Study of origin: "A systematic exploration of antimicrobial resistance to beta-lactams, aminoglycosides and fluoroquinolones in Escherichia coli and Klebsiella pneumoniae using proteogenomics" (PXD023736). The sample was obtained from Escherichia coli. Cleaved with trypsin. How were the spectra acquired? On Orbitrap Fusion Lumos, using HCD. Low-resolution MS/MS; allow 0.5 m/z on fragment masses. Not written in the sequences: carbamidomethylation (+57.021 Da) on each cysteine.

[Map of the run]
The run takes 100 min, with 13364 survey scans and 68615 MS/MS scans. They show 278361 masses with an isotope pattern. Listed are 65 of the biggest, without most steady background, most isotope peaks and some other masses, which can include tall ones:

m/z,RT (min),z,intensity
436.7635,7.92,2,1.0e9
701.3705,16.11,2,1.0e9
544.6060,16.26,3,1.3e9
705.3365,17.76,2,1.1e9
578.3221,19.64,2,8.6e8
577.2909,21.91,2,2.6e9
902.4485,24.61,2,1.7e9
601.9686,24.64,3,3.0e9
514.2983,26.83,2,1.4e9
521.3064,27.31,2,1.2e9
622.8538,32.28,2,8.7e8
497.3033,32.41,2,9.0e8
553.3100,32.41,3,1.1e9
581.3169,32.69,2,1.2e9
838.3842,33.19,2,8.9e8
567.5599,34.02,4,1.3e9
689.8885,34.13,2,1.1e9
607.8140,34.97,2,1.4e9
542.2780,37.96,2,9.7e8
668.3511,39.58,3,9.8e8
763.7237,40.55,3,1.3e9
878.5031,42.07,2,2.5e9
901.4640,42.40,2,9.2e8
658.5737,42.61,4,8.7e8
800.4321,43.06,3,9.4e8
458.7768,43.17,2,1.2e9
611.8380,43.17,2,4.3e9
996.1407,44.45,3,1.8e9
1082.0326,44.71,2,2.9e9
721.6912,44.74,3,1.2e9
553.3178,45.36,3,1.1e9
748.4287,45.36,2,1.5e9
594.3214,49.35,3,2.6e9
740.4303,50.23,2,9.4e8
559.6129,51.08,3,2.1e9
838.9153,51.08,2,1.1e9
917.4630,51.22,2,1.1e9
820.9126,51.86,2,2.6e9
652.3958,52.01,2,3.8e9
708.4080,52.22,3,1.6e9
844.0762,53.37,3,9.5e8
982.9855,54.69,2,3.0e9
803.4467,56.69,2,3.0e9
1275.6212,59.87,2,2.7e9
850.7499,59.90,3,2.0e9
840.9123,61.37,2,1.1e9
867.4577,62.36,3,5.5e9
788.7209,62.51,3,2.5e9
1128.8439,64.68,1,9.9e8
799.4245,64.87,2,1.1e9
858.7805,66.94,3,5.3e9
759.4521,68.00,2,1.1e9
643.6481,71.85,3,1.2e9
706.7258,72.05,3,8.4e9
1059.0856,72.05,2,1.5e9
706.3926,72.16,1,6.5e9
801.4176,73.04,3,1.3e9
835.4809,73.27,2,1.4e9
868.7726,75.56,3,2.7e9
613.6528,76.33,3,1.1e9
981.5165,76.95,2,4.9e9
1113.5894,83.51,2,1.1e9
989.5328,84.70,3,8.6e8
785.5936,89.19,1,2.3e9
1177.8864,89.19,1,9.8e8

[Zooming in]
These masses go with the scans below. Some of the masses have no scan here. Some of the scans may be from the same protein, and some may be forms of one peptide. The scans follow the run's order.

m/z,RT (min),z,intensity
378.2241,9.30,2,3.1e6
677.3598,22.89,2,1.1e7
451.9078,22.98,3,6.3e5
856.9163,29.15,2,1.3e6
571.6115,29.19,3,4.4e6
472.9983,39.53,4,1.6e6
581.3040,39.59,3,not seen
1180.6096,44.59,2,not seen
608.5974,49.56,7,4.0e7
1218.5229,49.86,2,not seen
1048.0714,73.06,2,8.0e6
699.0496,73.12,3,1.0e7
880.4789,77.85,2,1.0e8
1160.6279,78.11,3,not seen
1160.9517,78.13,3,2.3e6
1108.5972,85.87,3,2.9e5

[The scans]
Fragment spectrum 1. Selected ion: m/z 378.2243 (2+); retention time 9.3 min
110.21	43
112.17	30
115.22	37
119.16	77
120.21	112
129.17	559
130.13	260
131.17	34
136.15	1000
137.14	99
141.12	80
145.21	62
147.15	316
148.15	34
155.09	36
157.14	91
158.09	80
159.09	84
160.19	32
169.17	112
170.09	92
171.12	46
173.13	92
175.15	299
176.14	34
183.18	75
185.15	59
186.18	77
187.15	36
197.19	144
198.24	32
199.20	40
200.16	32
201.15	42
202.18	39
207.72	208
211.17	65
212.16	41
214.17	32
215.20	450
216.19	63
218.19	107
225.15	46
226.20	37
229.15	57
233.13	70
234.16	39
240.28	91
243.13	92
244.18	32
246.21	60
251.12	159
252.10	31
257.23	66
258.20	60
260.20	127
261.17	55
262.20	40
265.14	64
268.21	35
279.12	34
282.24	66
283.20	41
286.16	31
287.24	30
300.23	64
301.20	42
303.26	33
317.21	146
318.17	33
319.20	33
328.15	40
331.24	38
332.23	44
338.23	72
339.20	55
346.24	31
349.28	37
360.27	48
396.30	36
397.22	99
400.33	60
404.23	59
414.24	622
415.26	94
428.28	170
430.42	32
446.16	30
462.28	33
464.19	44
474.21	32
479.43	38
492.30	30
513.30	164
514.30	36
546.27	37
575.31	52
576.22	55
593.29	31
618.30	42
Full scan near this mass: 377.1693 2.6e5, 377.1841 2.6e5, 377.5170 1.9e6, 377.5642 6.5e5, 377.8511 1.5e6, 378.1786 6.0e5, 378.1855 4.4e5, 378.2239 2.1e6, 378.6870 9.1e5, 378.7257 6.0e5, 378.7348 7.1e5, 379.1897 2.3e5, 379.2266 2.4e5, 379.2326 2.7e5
Peak identities:
y1	175.15
y2	246.21
y3	317.21
y4	414.24
y4++	207.72
y5	513.30
b2	243.13
y1-H2O	157.14
y4-NH3	397.22
b2-H2O	225.15
b5-H2O	492.30
a2	215.20
y4 isotope	415.26
y5 isotope	514.30
Best hit: EIVPAAR, very high

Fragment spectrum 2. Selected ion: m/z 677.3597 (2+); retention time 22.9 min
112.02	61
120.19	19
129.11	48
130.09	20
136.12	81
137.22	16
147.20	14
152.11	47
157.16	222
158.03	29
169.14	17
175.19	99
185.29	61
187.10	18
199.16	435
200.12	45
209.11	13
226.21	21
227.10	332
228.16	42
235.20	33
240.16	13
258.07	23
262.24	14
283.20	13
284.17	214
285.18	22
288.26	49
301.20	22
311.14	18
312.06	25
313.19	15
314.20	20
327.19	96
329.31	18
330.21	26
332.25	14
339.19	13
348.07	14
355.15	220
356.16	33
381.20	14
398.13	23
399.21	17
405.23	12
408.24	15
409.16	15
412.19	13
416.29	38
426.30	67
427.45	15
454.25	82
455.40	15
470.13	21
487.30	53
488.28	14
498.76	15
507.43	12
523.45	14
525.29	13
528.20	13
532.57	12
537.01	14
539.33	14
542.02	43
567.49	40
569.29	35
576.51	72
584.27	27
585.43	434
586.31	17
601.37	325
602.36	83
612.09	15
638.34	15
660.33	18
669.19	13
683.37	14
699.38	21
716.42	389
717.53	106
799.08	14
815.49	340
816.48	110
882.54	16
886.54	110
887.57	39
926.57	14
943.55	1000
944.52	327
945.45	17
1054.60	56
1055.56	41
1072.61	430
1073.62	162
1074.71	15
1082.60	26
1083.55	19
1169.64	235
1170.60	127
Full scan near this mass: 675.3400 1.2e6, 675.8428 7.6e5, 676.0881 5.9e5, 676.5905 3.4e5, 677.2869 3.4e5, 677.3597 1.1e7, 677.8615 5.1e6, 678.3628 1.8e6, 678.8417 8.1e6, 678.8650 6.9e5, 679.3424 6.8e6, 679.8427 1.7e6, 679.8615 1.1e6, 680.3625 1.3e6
Peak identities:
y1	175.19
y2	288.26
y3	416.29
y4	487.30
y5	601.37
y6	716.42
y7	815.49
y8	886.54
y9	943.55
y10	1072.61
y11	1169.64
y11++	585.43
b2	185.29
y5-NH3	584.27
y6-NH3	699.38
y10-H2O	1054.60
a2 or y1-H2O	157.16
y4 isotope	488.28
y5 isotope	602.36
y6 isotope	717.53
y7 isotope	816.48
y8 isotope	887.57
y9 isotope	944.52
y10 isotope	1073.62
y11 isotope	1170.60
Best hit: AIPEGAVDNAQLR, very high

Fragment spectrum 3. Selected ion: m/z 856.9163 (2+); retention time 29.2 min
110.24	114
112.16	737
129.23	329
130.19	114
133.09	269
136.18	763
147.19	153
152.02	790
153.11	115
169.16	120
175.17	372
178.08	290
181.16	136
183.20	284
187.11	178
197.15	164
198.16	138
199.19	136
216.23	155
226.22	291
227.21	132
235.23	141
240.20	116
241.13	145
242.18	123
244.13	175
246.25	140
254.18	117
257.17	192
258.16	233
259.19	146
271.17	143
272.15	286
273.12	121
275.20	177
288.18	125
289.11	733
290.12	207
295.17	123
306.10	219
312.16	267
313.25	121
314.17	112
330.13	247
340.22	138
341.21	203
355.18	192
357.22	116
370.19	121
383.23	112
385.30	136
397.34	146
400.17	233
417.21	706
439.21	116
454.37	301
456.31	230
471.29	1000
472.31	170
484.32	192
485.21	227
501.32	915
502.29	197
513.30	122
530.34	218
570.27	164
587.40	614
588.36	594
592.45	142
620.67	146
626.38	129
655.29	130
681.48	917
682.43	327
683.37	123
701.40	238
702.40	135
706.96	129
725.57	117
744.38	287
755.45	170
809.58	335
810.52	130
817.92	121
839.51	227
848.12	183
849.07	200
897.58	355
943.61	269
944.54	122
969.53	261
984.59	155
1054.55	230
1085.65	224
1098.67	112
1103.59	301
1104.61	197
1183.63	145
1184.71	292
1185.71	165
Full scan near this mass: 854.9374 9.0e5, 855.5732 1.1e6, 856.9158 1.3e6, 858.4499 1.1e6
Peak identities:
y1	175.17
y2	288.18
y5	587.40
y9	943.61
y10	1103.59
b2	216.23
y3-H2O	341.21
b6-H2O	592.45
y4 or b5-NH3	456.31
prec-H2O++	848.12
Imm-H	110.24
y9 isotope	944.54
y10 isotope	1104.61
Best hit: QSGISHCGALDMPALR, high

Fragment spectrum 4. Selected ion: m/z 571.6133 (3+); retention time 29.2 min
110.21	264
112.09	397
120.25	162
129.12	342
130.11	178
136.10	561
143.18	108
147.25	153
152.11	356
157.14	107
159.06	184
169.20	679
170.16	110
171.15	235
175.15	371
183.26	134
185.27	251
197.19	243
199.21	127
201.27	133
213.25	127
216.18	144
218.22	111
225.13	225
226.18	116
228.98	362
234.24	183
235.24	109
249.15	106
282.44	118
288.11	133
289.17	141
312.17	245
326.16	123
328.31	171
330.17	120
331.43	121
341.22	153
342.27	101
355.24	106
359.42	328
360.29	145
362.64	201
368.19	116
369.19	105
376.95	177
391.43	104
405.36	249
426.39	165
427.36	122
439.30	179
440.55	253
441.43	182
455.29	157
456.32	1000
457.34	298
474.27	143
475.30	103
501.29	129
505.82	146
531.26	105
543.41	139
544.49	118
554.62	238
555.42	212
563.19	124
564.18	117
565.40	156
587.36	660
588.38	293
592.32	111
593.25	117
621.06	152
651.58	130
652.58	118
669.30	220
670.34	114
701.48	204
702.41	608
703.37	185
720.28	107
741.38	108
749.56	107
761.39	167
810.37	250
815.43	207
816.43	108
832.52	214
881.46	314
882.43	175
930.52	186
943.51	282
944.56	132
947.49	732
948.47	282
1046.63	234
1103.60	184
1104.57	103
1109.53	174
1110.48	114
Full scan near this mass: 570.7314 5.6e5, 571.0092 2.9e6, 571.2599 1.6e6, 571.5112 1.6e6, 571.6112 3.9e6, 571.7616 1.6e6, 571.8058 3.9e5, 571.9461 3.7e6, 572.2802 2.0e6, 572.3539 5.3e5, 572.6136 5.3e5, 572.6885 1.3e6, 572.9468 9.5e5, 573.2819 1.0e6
Same neutral mass as scan 3, at another charge and at about the same time. The peaks in common include that scan's b2, y1, y5, y9 and y10.
Peak identities:
y1	175.15
y3	359.42
y4	456.32
y5	587.36
y6	702.41
y7	815.43
y9	943.51
y10	1103.60
y11++	621.06
y14++	749.56
b2	216.18
y1-H2O	157.14
y3-H2O	341.22
y4-NH3	439.30
b4-H2O	368.19
b5-H2O	455.29
b6-H2O	592.32
Imm-H	110.21
y4 isotope	457.34
y5 isotope	588.38
y6 isotope	703.37
y7 isotope	816.43
y9 isotope	944.56
y10 isotope	1104.57
Best hit: QSGISHCGALDMPALR, very high

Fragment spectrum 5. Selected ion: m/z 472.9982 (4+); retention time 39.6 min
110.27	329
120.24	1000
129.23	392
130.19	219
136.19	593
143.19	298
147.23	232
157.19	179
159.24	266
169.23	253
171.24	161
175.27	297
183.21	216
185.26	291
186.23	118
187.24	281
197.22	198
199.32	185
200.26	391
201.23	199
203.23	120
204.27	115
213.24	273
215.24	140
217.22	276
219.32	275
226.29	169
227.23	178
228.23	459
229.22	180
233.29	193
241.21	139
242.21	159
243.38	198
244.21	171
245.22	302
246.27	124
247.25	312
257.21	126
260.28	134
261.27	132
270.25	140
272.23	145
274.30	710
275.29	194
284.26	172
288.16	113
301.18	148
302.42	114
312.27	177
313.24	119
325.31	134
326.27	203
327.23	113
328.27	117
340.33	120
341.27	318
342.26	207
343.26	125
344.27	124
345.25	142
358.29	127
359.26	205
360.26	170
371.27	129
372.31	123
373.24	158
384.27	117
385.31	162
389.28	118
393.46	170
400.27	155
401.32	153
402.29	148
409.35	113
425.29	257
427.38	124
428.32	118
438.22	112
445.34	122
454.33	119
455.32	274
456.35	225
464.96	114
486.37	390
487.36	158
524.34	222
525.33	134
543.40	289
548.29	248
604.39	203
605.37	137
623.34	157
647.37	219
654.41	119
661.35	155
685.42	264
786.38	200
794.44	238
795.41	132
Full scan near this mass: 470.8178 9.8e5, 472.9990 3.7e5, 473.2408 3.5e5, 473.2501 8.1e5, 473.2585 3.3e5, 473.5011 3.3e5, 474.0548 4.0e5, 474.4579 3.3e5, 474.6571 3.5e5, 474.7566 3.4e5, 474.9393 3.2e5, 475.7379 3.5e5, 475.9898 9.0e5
Peak identities:
y1	175.27
y2	274.30
y3	389.28
y4	486.37
y5	623.34
y6	786.38
b2	247.25
b6	794.44
b7++	454.33
Imm-H	110.27
Imm-F	120.24
Imm-Y	136.19
y4 isotope	487.36
b6 isotope	795.41
Best hit: FVERFDIPVYHPDVR, very high

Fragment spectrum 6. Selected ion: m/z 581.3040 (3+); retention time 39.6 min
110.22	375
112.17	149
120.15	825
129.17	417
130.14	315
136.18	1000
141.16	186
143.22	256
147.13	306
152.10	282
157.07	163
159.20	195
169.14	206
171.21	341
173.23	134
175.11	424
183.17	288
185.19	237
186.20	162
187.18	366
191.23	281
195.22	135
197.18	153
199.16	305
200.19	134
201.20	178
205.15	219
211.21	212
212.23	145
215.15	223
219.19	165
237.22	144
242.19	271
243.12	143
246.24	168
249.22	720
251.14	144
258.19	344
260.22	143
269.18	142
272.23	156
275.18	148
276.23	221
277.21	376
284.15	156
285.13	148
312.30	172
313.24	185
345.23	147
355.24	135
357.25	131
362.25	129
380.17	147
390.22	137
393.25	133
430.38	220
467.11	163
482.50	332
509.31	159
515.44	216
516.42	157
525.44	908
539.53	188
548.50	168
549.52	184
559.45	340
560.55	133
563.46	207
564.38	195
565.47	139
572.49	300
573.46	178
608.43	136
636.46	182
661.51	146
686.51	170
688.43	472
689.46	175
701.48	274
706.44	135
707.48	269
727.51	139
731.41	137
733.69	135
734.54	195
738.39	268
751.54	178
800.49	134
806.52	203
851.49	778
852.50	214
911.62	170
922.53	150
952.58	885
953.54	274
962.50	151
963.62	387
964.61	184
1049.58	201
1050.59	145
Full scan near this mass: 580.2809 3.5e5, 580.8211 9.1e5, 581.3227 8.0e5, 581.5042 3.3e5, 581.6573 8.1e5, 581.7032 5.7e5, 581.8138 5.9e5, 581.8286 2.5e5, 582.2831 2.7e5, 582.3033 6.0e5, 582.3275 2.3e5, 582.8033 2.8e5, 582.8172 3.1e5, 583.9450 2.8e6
Peak identities: none made
Best hit: no peptide assigned

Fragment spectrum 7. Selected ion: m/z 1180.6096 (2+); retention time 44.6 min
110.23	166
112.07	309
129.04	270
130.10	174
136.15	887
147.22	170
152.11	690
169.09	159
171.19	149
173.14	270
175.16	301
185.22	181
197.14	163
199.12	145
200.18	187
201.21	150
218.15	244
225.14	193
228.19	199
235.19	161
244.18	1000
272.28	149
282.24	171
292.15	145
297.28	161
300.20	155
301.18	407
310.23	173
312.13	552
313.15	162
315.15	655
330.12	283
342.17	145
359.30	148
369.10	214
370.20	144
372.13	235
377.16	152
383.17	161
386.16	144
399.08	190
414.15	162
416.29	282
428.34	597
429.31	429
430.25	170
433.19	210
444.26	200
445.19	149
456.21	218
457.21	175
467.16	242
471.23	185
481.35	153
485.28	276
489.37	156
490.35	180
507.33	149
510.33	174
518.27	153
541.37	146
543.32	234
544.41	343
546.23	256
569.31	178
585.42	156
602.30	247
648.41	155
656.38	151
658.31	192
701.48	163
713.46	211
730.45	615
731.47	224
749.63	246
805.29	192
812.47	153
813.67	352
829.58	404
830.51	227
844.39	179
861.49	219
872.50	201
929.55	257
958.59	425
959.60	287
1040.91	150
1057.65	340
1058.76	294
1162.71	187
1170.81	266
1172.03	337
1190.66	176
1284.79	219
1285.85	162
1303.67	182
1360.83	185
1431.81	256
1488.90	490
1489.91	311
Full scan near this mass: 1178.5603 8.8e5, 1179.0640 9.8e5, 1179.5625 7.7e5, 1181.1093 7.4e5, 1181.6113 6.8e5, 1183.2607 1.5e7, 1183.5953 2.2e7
Peak identities:
y1	147.22
y3	416.29
y4	544.41
y6	730.45
y7	829.58
y8	958.59
y9	1057.65
y10	1170.81
y11	1284.79
y12	1431.81
y13	1488.90
y14++	813.67
b2	173.14
b3	244.18
b4	315.15
b5	428.34
b6	485.28
b7	648.41
b9	872.50
b10	929.55
b12	1190.66
b13	1303.67
y5-NH3	656.38
y6-NH3	713.46
y7-NH3	812.47
a9	844.39
prec-H2O++	1172.03
Imm-H	110.23
Imm-Y	136.15
y6 isotope	731.47
y7 isotope	830.51
y8 isotope	959.60
y11 isotope	1285.85
y13 isotope	1489.91
Best hit: DGAALGYSHGFNIVEVGEQIRK, very high

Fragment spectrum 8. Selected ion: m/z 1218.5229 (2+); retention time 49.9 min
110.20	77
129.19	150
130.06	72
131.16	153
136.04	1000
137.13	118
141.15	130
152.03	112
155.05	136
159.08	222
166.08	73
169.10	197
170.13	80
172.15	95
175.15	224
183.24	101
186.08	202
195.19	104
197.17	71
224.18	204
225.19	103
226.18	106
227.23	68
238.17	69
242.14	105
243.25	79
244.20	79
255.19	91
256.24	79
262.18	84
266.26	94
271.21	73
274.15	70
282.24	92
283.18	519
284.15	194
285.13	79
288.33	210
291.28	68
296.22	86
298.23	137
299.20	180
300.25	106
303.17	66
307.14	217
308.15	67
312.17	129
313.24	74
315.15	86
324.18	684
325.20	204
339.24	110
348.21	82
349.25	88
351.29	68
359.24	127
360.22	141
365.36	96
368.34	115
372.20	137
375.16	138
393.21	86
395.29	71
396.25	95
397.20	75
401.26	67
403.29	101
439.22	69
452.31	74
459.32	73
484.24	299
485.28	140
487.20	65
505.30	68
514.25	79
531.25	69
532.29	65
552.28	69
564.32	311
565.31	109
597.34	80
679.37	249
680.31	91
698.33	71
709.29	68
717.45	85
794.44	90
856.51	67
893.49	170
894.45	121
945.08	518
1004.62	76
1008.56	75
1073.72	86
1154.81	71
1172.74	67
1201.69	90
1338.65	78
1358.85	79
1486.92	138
Peak identities:
y1	175.15
y2	288.33
y4	564.32
y5	679.37
y6	794.44
y7	893.49
y8	1008.56
y11	1338.65
b2	324.18
b3	484.24
b4	597.34
y2-NH3	271.21
b5-NH3	709.29
a2	296.22
a5	698.33
Imm-H	110.20
y4 isotope	565.31
y5 isotope	680.31
y7 isotope	894.45
Best hit: WHCLEENEAMQDVDDFELR, high

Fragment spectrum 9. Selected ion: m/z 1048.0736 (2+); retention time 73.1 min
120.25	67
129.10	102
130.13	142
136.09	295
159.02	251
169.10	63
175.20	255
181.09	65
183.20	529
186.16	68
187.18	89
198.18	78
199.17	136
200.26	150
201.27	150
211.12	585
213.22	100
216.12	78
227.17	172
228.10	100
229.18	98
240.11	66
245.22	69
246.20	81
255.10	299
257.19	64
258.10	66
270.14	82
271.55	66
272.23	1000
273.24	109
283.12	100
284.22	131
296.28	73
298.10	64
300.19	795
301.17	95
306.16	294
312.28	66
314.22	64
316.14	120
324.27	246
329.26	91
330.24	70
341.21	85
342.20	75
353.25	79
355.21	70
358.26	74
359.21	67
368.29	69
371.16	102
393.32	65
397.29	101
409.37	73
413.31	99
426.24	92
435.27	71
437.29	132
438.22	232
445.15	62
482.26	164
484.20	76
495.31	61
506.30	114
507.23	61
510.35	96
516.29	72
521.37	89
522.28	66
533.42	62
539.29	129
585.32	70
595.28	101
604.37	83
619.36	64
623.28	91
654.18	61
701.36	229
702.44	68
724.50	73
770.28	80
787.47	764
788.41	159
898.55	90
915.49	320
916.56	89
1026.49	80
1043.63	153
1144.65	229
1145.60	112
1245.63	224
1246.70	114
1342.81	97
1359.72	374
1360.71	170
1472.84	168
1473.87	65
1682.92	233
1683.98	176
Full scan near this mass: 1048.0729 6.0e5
Peak identities:
y1	175.20
y2	306.16
y3	435.27
y4	506.30
y5	619.36
y7	787.47
y8	915.49
y9	1043.63
y10	1144.65
y11	1245.63
y12	1359.72
y13	1472.84
y15	1682.92
b2	300.19
b3	413.31
b4	510.35
y9-NH3	1026.49
a2	272.23
y11++ or b5	623.28
y16++ or y8-NH3	898.55
y7 isotope	788.41
y8 isotope	916.56
y10 isotope	1145.60
y11 isotope	1246.70
y12 isotope	1360.71
y13 isotope	1473.87
y15 isotope	1683.98
Best hit: WLIPLLNTTQQPALAEMR, very high

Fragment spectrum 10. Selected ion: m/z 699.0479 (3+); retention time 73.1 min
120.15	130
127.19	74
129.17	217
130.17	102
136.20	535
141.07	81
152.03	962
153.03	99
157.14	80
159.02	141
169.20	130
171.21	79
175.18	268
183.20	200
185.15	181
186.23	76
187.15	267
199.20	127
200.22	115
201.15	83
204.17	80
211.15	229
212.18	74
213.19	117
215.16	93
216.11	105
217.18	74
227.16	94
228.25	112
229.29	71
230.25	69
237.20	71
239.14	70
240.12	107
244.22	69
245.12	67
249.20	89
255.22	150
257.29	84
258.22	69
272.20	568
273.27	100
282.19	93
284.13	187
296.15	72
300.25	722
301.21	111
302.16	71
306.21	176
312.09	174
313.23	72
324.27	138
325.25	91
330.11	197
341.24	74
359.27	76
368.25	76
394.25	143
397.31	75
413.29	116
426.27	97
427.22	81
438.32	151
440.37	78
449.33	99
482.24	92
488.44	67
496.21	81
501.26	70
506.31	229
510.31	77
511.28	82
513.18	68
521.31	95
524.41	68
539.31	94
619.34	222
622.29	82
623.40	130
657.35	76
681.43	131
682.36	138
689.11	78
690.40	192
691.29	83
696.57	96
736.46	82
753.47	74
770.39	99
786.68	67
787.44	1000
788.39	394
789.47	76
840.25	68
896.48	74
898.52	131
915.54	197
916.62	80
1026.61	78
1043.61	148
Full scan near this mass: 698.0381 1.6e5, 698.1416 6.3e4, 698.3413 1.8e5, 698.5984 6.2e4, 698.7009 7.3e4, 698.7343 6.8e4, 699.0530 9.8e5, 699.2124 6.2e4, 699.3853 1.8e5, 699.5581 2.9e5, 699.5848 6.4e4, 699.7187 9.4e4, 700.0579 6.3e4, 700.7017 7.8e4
The same neutral mass as scan 9, at another charge and at about the same time. Recurring here: scan 9's b4, y1, y2, y4, y5, y7, y8 and y9.
Peak identities:
y1	175.18
y2	306.21
y4	506.31
y5	619.34
y6	690.40
y7	787.44
y7++	394.25
y8	915.54
y9	1043.61
b2	300.25
b3	413.29
b4	510.31
b6	736.46
y1-H2O	157.14
b2-H2O	282.19
a2	272.20
b5 or y11++	623.40
y16++ or y8-NH3	898.52
y6 isotope	691.29
y7 isotope	788.39
y8 isotope	916.62
Best hit: WLIPLLNTTQQPALAEMR, very high

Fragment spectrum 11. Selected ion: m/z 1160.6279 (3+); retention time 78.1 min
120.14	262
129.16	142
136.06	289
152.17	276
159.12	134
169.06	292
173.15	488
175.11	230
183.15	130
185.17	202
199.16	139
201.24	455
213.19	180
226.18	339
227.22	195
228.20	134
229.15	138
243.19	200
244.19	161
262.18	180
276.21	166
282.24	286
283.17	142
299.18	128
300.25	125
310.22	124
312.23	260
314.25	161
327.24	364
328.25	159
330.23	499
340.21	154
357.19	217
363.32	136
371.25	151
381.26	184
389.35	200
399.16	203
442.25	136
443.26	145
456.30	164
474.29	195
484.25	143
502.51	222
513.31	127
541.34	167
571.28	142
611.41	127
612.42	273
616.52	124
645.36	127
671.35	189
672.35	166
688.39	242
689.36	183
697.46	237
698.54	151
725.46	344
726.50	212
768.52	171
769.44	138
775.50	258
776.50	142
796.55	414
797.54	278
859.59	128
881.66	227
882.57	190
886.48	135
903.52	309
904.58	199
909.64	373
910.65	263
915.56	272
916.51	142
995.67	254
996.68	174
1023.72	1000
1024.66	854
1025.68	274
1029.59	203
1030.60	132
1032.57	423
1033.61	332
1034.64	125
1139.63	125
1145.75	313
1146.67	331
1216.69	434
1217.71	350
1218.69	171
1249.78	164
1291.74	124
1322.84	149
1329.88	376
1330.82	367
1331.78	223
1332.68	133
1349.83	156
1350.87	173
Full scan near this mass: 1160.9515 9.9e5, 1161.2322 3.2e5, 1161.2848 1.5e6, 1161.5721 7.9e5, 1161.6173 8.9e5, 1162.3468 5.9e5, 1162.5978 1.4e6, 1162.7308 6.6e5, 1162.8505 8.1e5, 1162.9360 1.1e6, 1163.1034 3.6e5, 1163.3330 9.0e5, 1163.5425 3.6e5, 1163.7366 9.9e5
Peak identities:
y1	175.11
y2	276.21
y3	389.35
y4	502.51
y6	688.39
y7	775.50
y8	903.52
y9	1032.57
y10	1145.75
y11	1216.69
y12	1329.88
b3	357.19
b5	541.34
b6	612.42
b7	725.46
b7++	363.32
b8	796.55
b9	909.64
b10	1023.72
b13	1349.83
b3-NH3	340.21
a1	129.16
a7	697.46
a8	768.52
a9	881.66
a10	995.67
y16++ or y8-NH3	886.48
Imm-F	120.14
b7 isotope	726.50
y7 isotope	776.50
y8 isotope	904.58
b9 isotope	910.65
y9 isotope	1033.61
y11 isotope	1217.71
y12 isotope	1330.82
Best hit: RAEIAAIALNPQTPDFNNTILALEQSGELLTR, very high

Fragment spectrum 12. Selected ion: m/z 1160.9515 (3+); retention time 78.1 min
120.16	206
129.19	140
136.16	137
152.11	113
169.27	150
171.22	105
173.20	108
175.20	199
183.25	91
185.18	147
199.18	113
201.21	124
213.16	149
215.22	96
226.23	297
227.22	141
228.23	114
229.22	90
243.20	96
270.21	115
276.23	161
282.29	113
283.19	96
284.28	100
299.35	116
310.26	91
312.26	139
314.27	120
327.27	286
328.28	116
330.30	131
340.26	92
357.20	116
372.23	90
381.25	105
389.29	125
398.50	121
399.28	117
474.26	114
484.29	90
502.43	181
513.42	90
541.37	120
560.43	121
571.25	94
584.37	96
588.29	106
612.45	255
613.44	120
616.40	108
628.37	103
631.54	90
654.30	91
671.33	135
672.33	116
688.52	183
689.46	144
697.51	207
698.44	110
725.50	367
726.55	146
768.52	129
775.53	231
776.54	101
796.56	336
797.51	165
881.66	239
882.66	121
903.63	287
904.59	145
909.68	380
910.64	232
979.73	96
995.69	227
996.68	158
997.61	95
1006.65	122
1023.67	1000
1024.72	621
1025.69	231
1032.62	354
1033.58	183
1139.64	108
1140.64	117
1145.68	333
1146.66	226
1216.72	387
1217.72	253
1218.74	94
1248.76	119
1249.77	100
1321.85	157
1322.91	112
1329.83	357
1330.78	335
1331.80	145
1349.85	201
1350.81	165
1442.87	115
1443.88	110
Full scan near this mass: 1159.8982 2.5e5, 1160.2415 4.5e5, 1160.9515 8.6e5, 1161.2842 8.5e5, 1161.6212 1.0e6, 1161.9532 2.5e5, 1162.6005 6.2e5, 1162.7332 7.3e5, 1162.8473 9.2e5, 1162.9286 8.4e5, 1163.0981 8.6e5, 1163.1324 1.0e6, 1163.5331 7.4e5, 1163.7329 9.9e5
Peak identities:
y1	175.20
y2	276.23
y3	389.29
y4	502.43
y5	631.54
y6	688.52
y7	775.53
y8	903.63
y9	1032.62
y10	1145.68
y11	1216.72
y12	1329.83
y13	1442.87
b3	357.20
b5	541.37
b6	612.45
b7	725.50
b8	796.56
b9	909.68
b10	1023.67
b12	1248.76
b13	1349.85
b3-NH3	340.26
b10-NH3	1006.65
a1	129.19
a5	513.42
a7	697.51
a8	768.52
a9	881.66
a10	995.69
a13	1321.85
Imm-F	120.16
b7 isotope	726.55
y7 isotope	776.54
b8 isotope	797.51
y8 isotope	904.59
b9 isotope	910.64
b10 isotope	1024.72
y9 isotope	1033.58
y10 isotope	1146.66
y11 isotope	1217.72
b12 isotope	1249.77
y12 isotope	1330.78
b13 isotope	1350.81
y13 isotope	1443.88
Best hit: RAEIAAIALNPQTPDFN[+0.9840]NTILALEQSGELLTR, very low; else RAEIAAIALNPQTPDFNN[+0.9840]TILALEQSGELLTR, very low; else RAEIAAIALNPQTPDFNNTILALEQSGELLTR with an M+1 precursor, very low

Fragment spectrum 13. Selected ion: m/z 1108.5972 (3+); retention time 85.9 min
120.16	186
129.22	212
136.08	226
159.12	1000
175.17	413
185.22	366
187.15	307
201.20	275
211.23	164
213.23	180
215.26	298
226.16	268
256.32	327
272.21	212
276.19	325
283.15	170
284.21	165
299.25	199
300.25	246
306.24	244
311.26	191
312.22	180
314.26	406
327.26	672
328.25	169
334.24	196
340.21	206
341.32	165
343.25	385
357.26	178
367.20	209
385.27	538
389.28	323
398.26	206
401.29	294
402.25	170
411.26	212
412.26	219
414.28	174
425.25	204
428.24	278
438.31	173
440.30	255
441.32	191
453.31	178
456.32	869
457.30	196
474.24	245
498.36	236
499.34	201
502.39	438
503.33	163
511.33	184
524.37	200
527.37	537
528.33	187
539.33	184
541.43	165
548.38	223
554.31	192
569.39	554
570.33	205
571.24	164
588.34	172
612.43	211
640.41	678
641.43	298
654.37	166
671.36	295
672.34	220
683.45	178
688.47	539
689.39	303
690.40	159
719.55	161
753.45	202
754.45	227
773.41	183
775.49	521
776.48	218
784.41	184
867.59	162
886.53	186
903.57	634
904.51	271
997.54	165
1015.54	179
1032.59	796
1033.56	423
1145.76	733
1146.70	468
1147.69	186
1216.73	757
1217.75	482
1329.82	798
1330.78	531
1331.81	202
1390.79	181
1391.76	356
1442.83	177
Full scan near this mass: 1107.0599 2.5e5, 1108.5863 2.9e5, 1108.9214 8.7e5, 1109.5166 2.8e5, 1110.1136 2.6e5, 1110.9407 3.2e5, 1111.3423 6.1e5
Against scan 11, this peptide measures about 156.09 Da lighter. Recurring here: that scan's y4, y6, y7, y8, y9, y10, y11 and y12. Shifted by that mass: that scan's b3 to 201.20 (b2 here), b5 to 385.27 (b4 here), b6 to 456.32 (b5 here), b7 to 569.39 (b6 here), b8 to 640.41 (b7 here).
Peak identities:
y1	175.17
y2	276.19
y3	389.28
y4	502.39
y6	688.47
y7	775.49
y8	903.57
y9	1032.59
y10	1145.76
y11	1216.73
y12	1329.82
y13	1442.83
b2	201.20
b3	314.26
b4	385.27
b5	456.32
b6	569.39
b7	640.41
b8	753.45
b9	867.59
y9-NH3	1015.54
b5-H2O	438.31
a4	357.26
a6	541.43
a7	612.43
y16++ or y8-NH3	886.53
Imm-F	120.16
b5 isotope	457.30
y4 isotope	503.33
b6 isotope	570.33
b7 isotope	641.43
y6 isotope	689.39
y7 isotope	776.48
y8 isotope	904.51
y9 isotope	1033.56
y11 isotope	1217.75
y12 isotope	1330.78
Best hit: AEIAAIALNPQTPDFNNTILALEQSGELLTR, high

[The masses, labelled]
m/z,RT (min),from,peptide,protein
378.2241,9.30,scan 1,EIVPAAR,dcp
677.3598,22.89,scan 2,AIPEGAVDNAQLR,ilvC
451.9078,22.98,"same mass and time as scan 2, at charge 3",AIPEGAVDNAQLR,ilvC
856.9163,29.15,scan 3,QSGISHCGALDMPALR,pxpC
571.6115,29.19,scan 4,QSGISHCGALDMPALR,pxpC
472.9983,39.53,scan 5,FVERFDIPVYHPDVR,dcp
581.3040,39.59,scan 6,unassigned,-
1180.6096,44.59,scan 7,DGAALGYSHGFNIVEVGEQIRK,ilvC
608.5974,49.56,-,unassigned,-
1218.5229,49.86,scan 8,WHCLEENEAMQDVDDFELR,dcp
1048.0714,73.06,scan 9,WLIPLLNTTQQPALAEMR,dcp
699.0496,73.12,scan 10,WLIPLLNTTQQPALAEMR,dcp
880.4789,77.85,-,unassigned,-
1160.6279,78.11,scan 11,RAEIAAIALNPQTPDFNNTILALEQSGELLTR,a variant or close relative of dcp
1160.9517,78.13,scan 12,RAEIAAIALNPQTPDFN[+0.9840]NTILALEQSGELLTR (modification uncertain),a variant or close relative of dcp
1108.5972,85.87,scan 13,AEIAAIALNPQTPDFNNTILALEQSGELLTR,a variant or close relative of dcp

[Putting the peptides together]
- Scans 1, 5, 8, 9, 10, 11, 12 and 13: 6 peptides of Dipeptidyl carboxypeptidase (dcp, P24171) or of its close relatives.
- Scans 2 and 7: 2 peptides of Ketol-acid reductoisomerase (NADP(+)) (ilvC, P58256). These scans cover residues 124-145 and 447-459 of its 491 residues.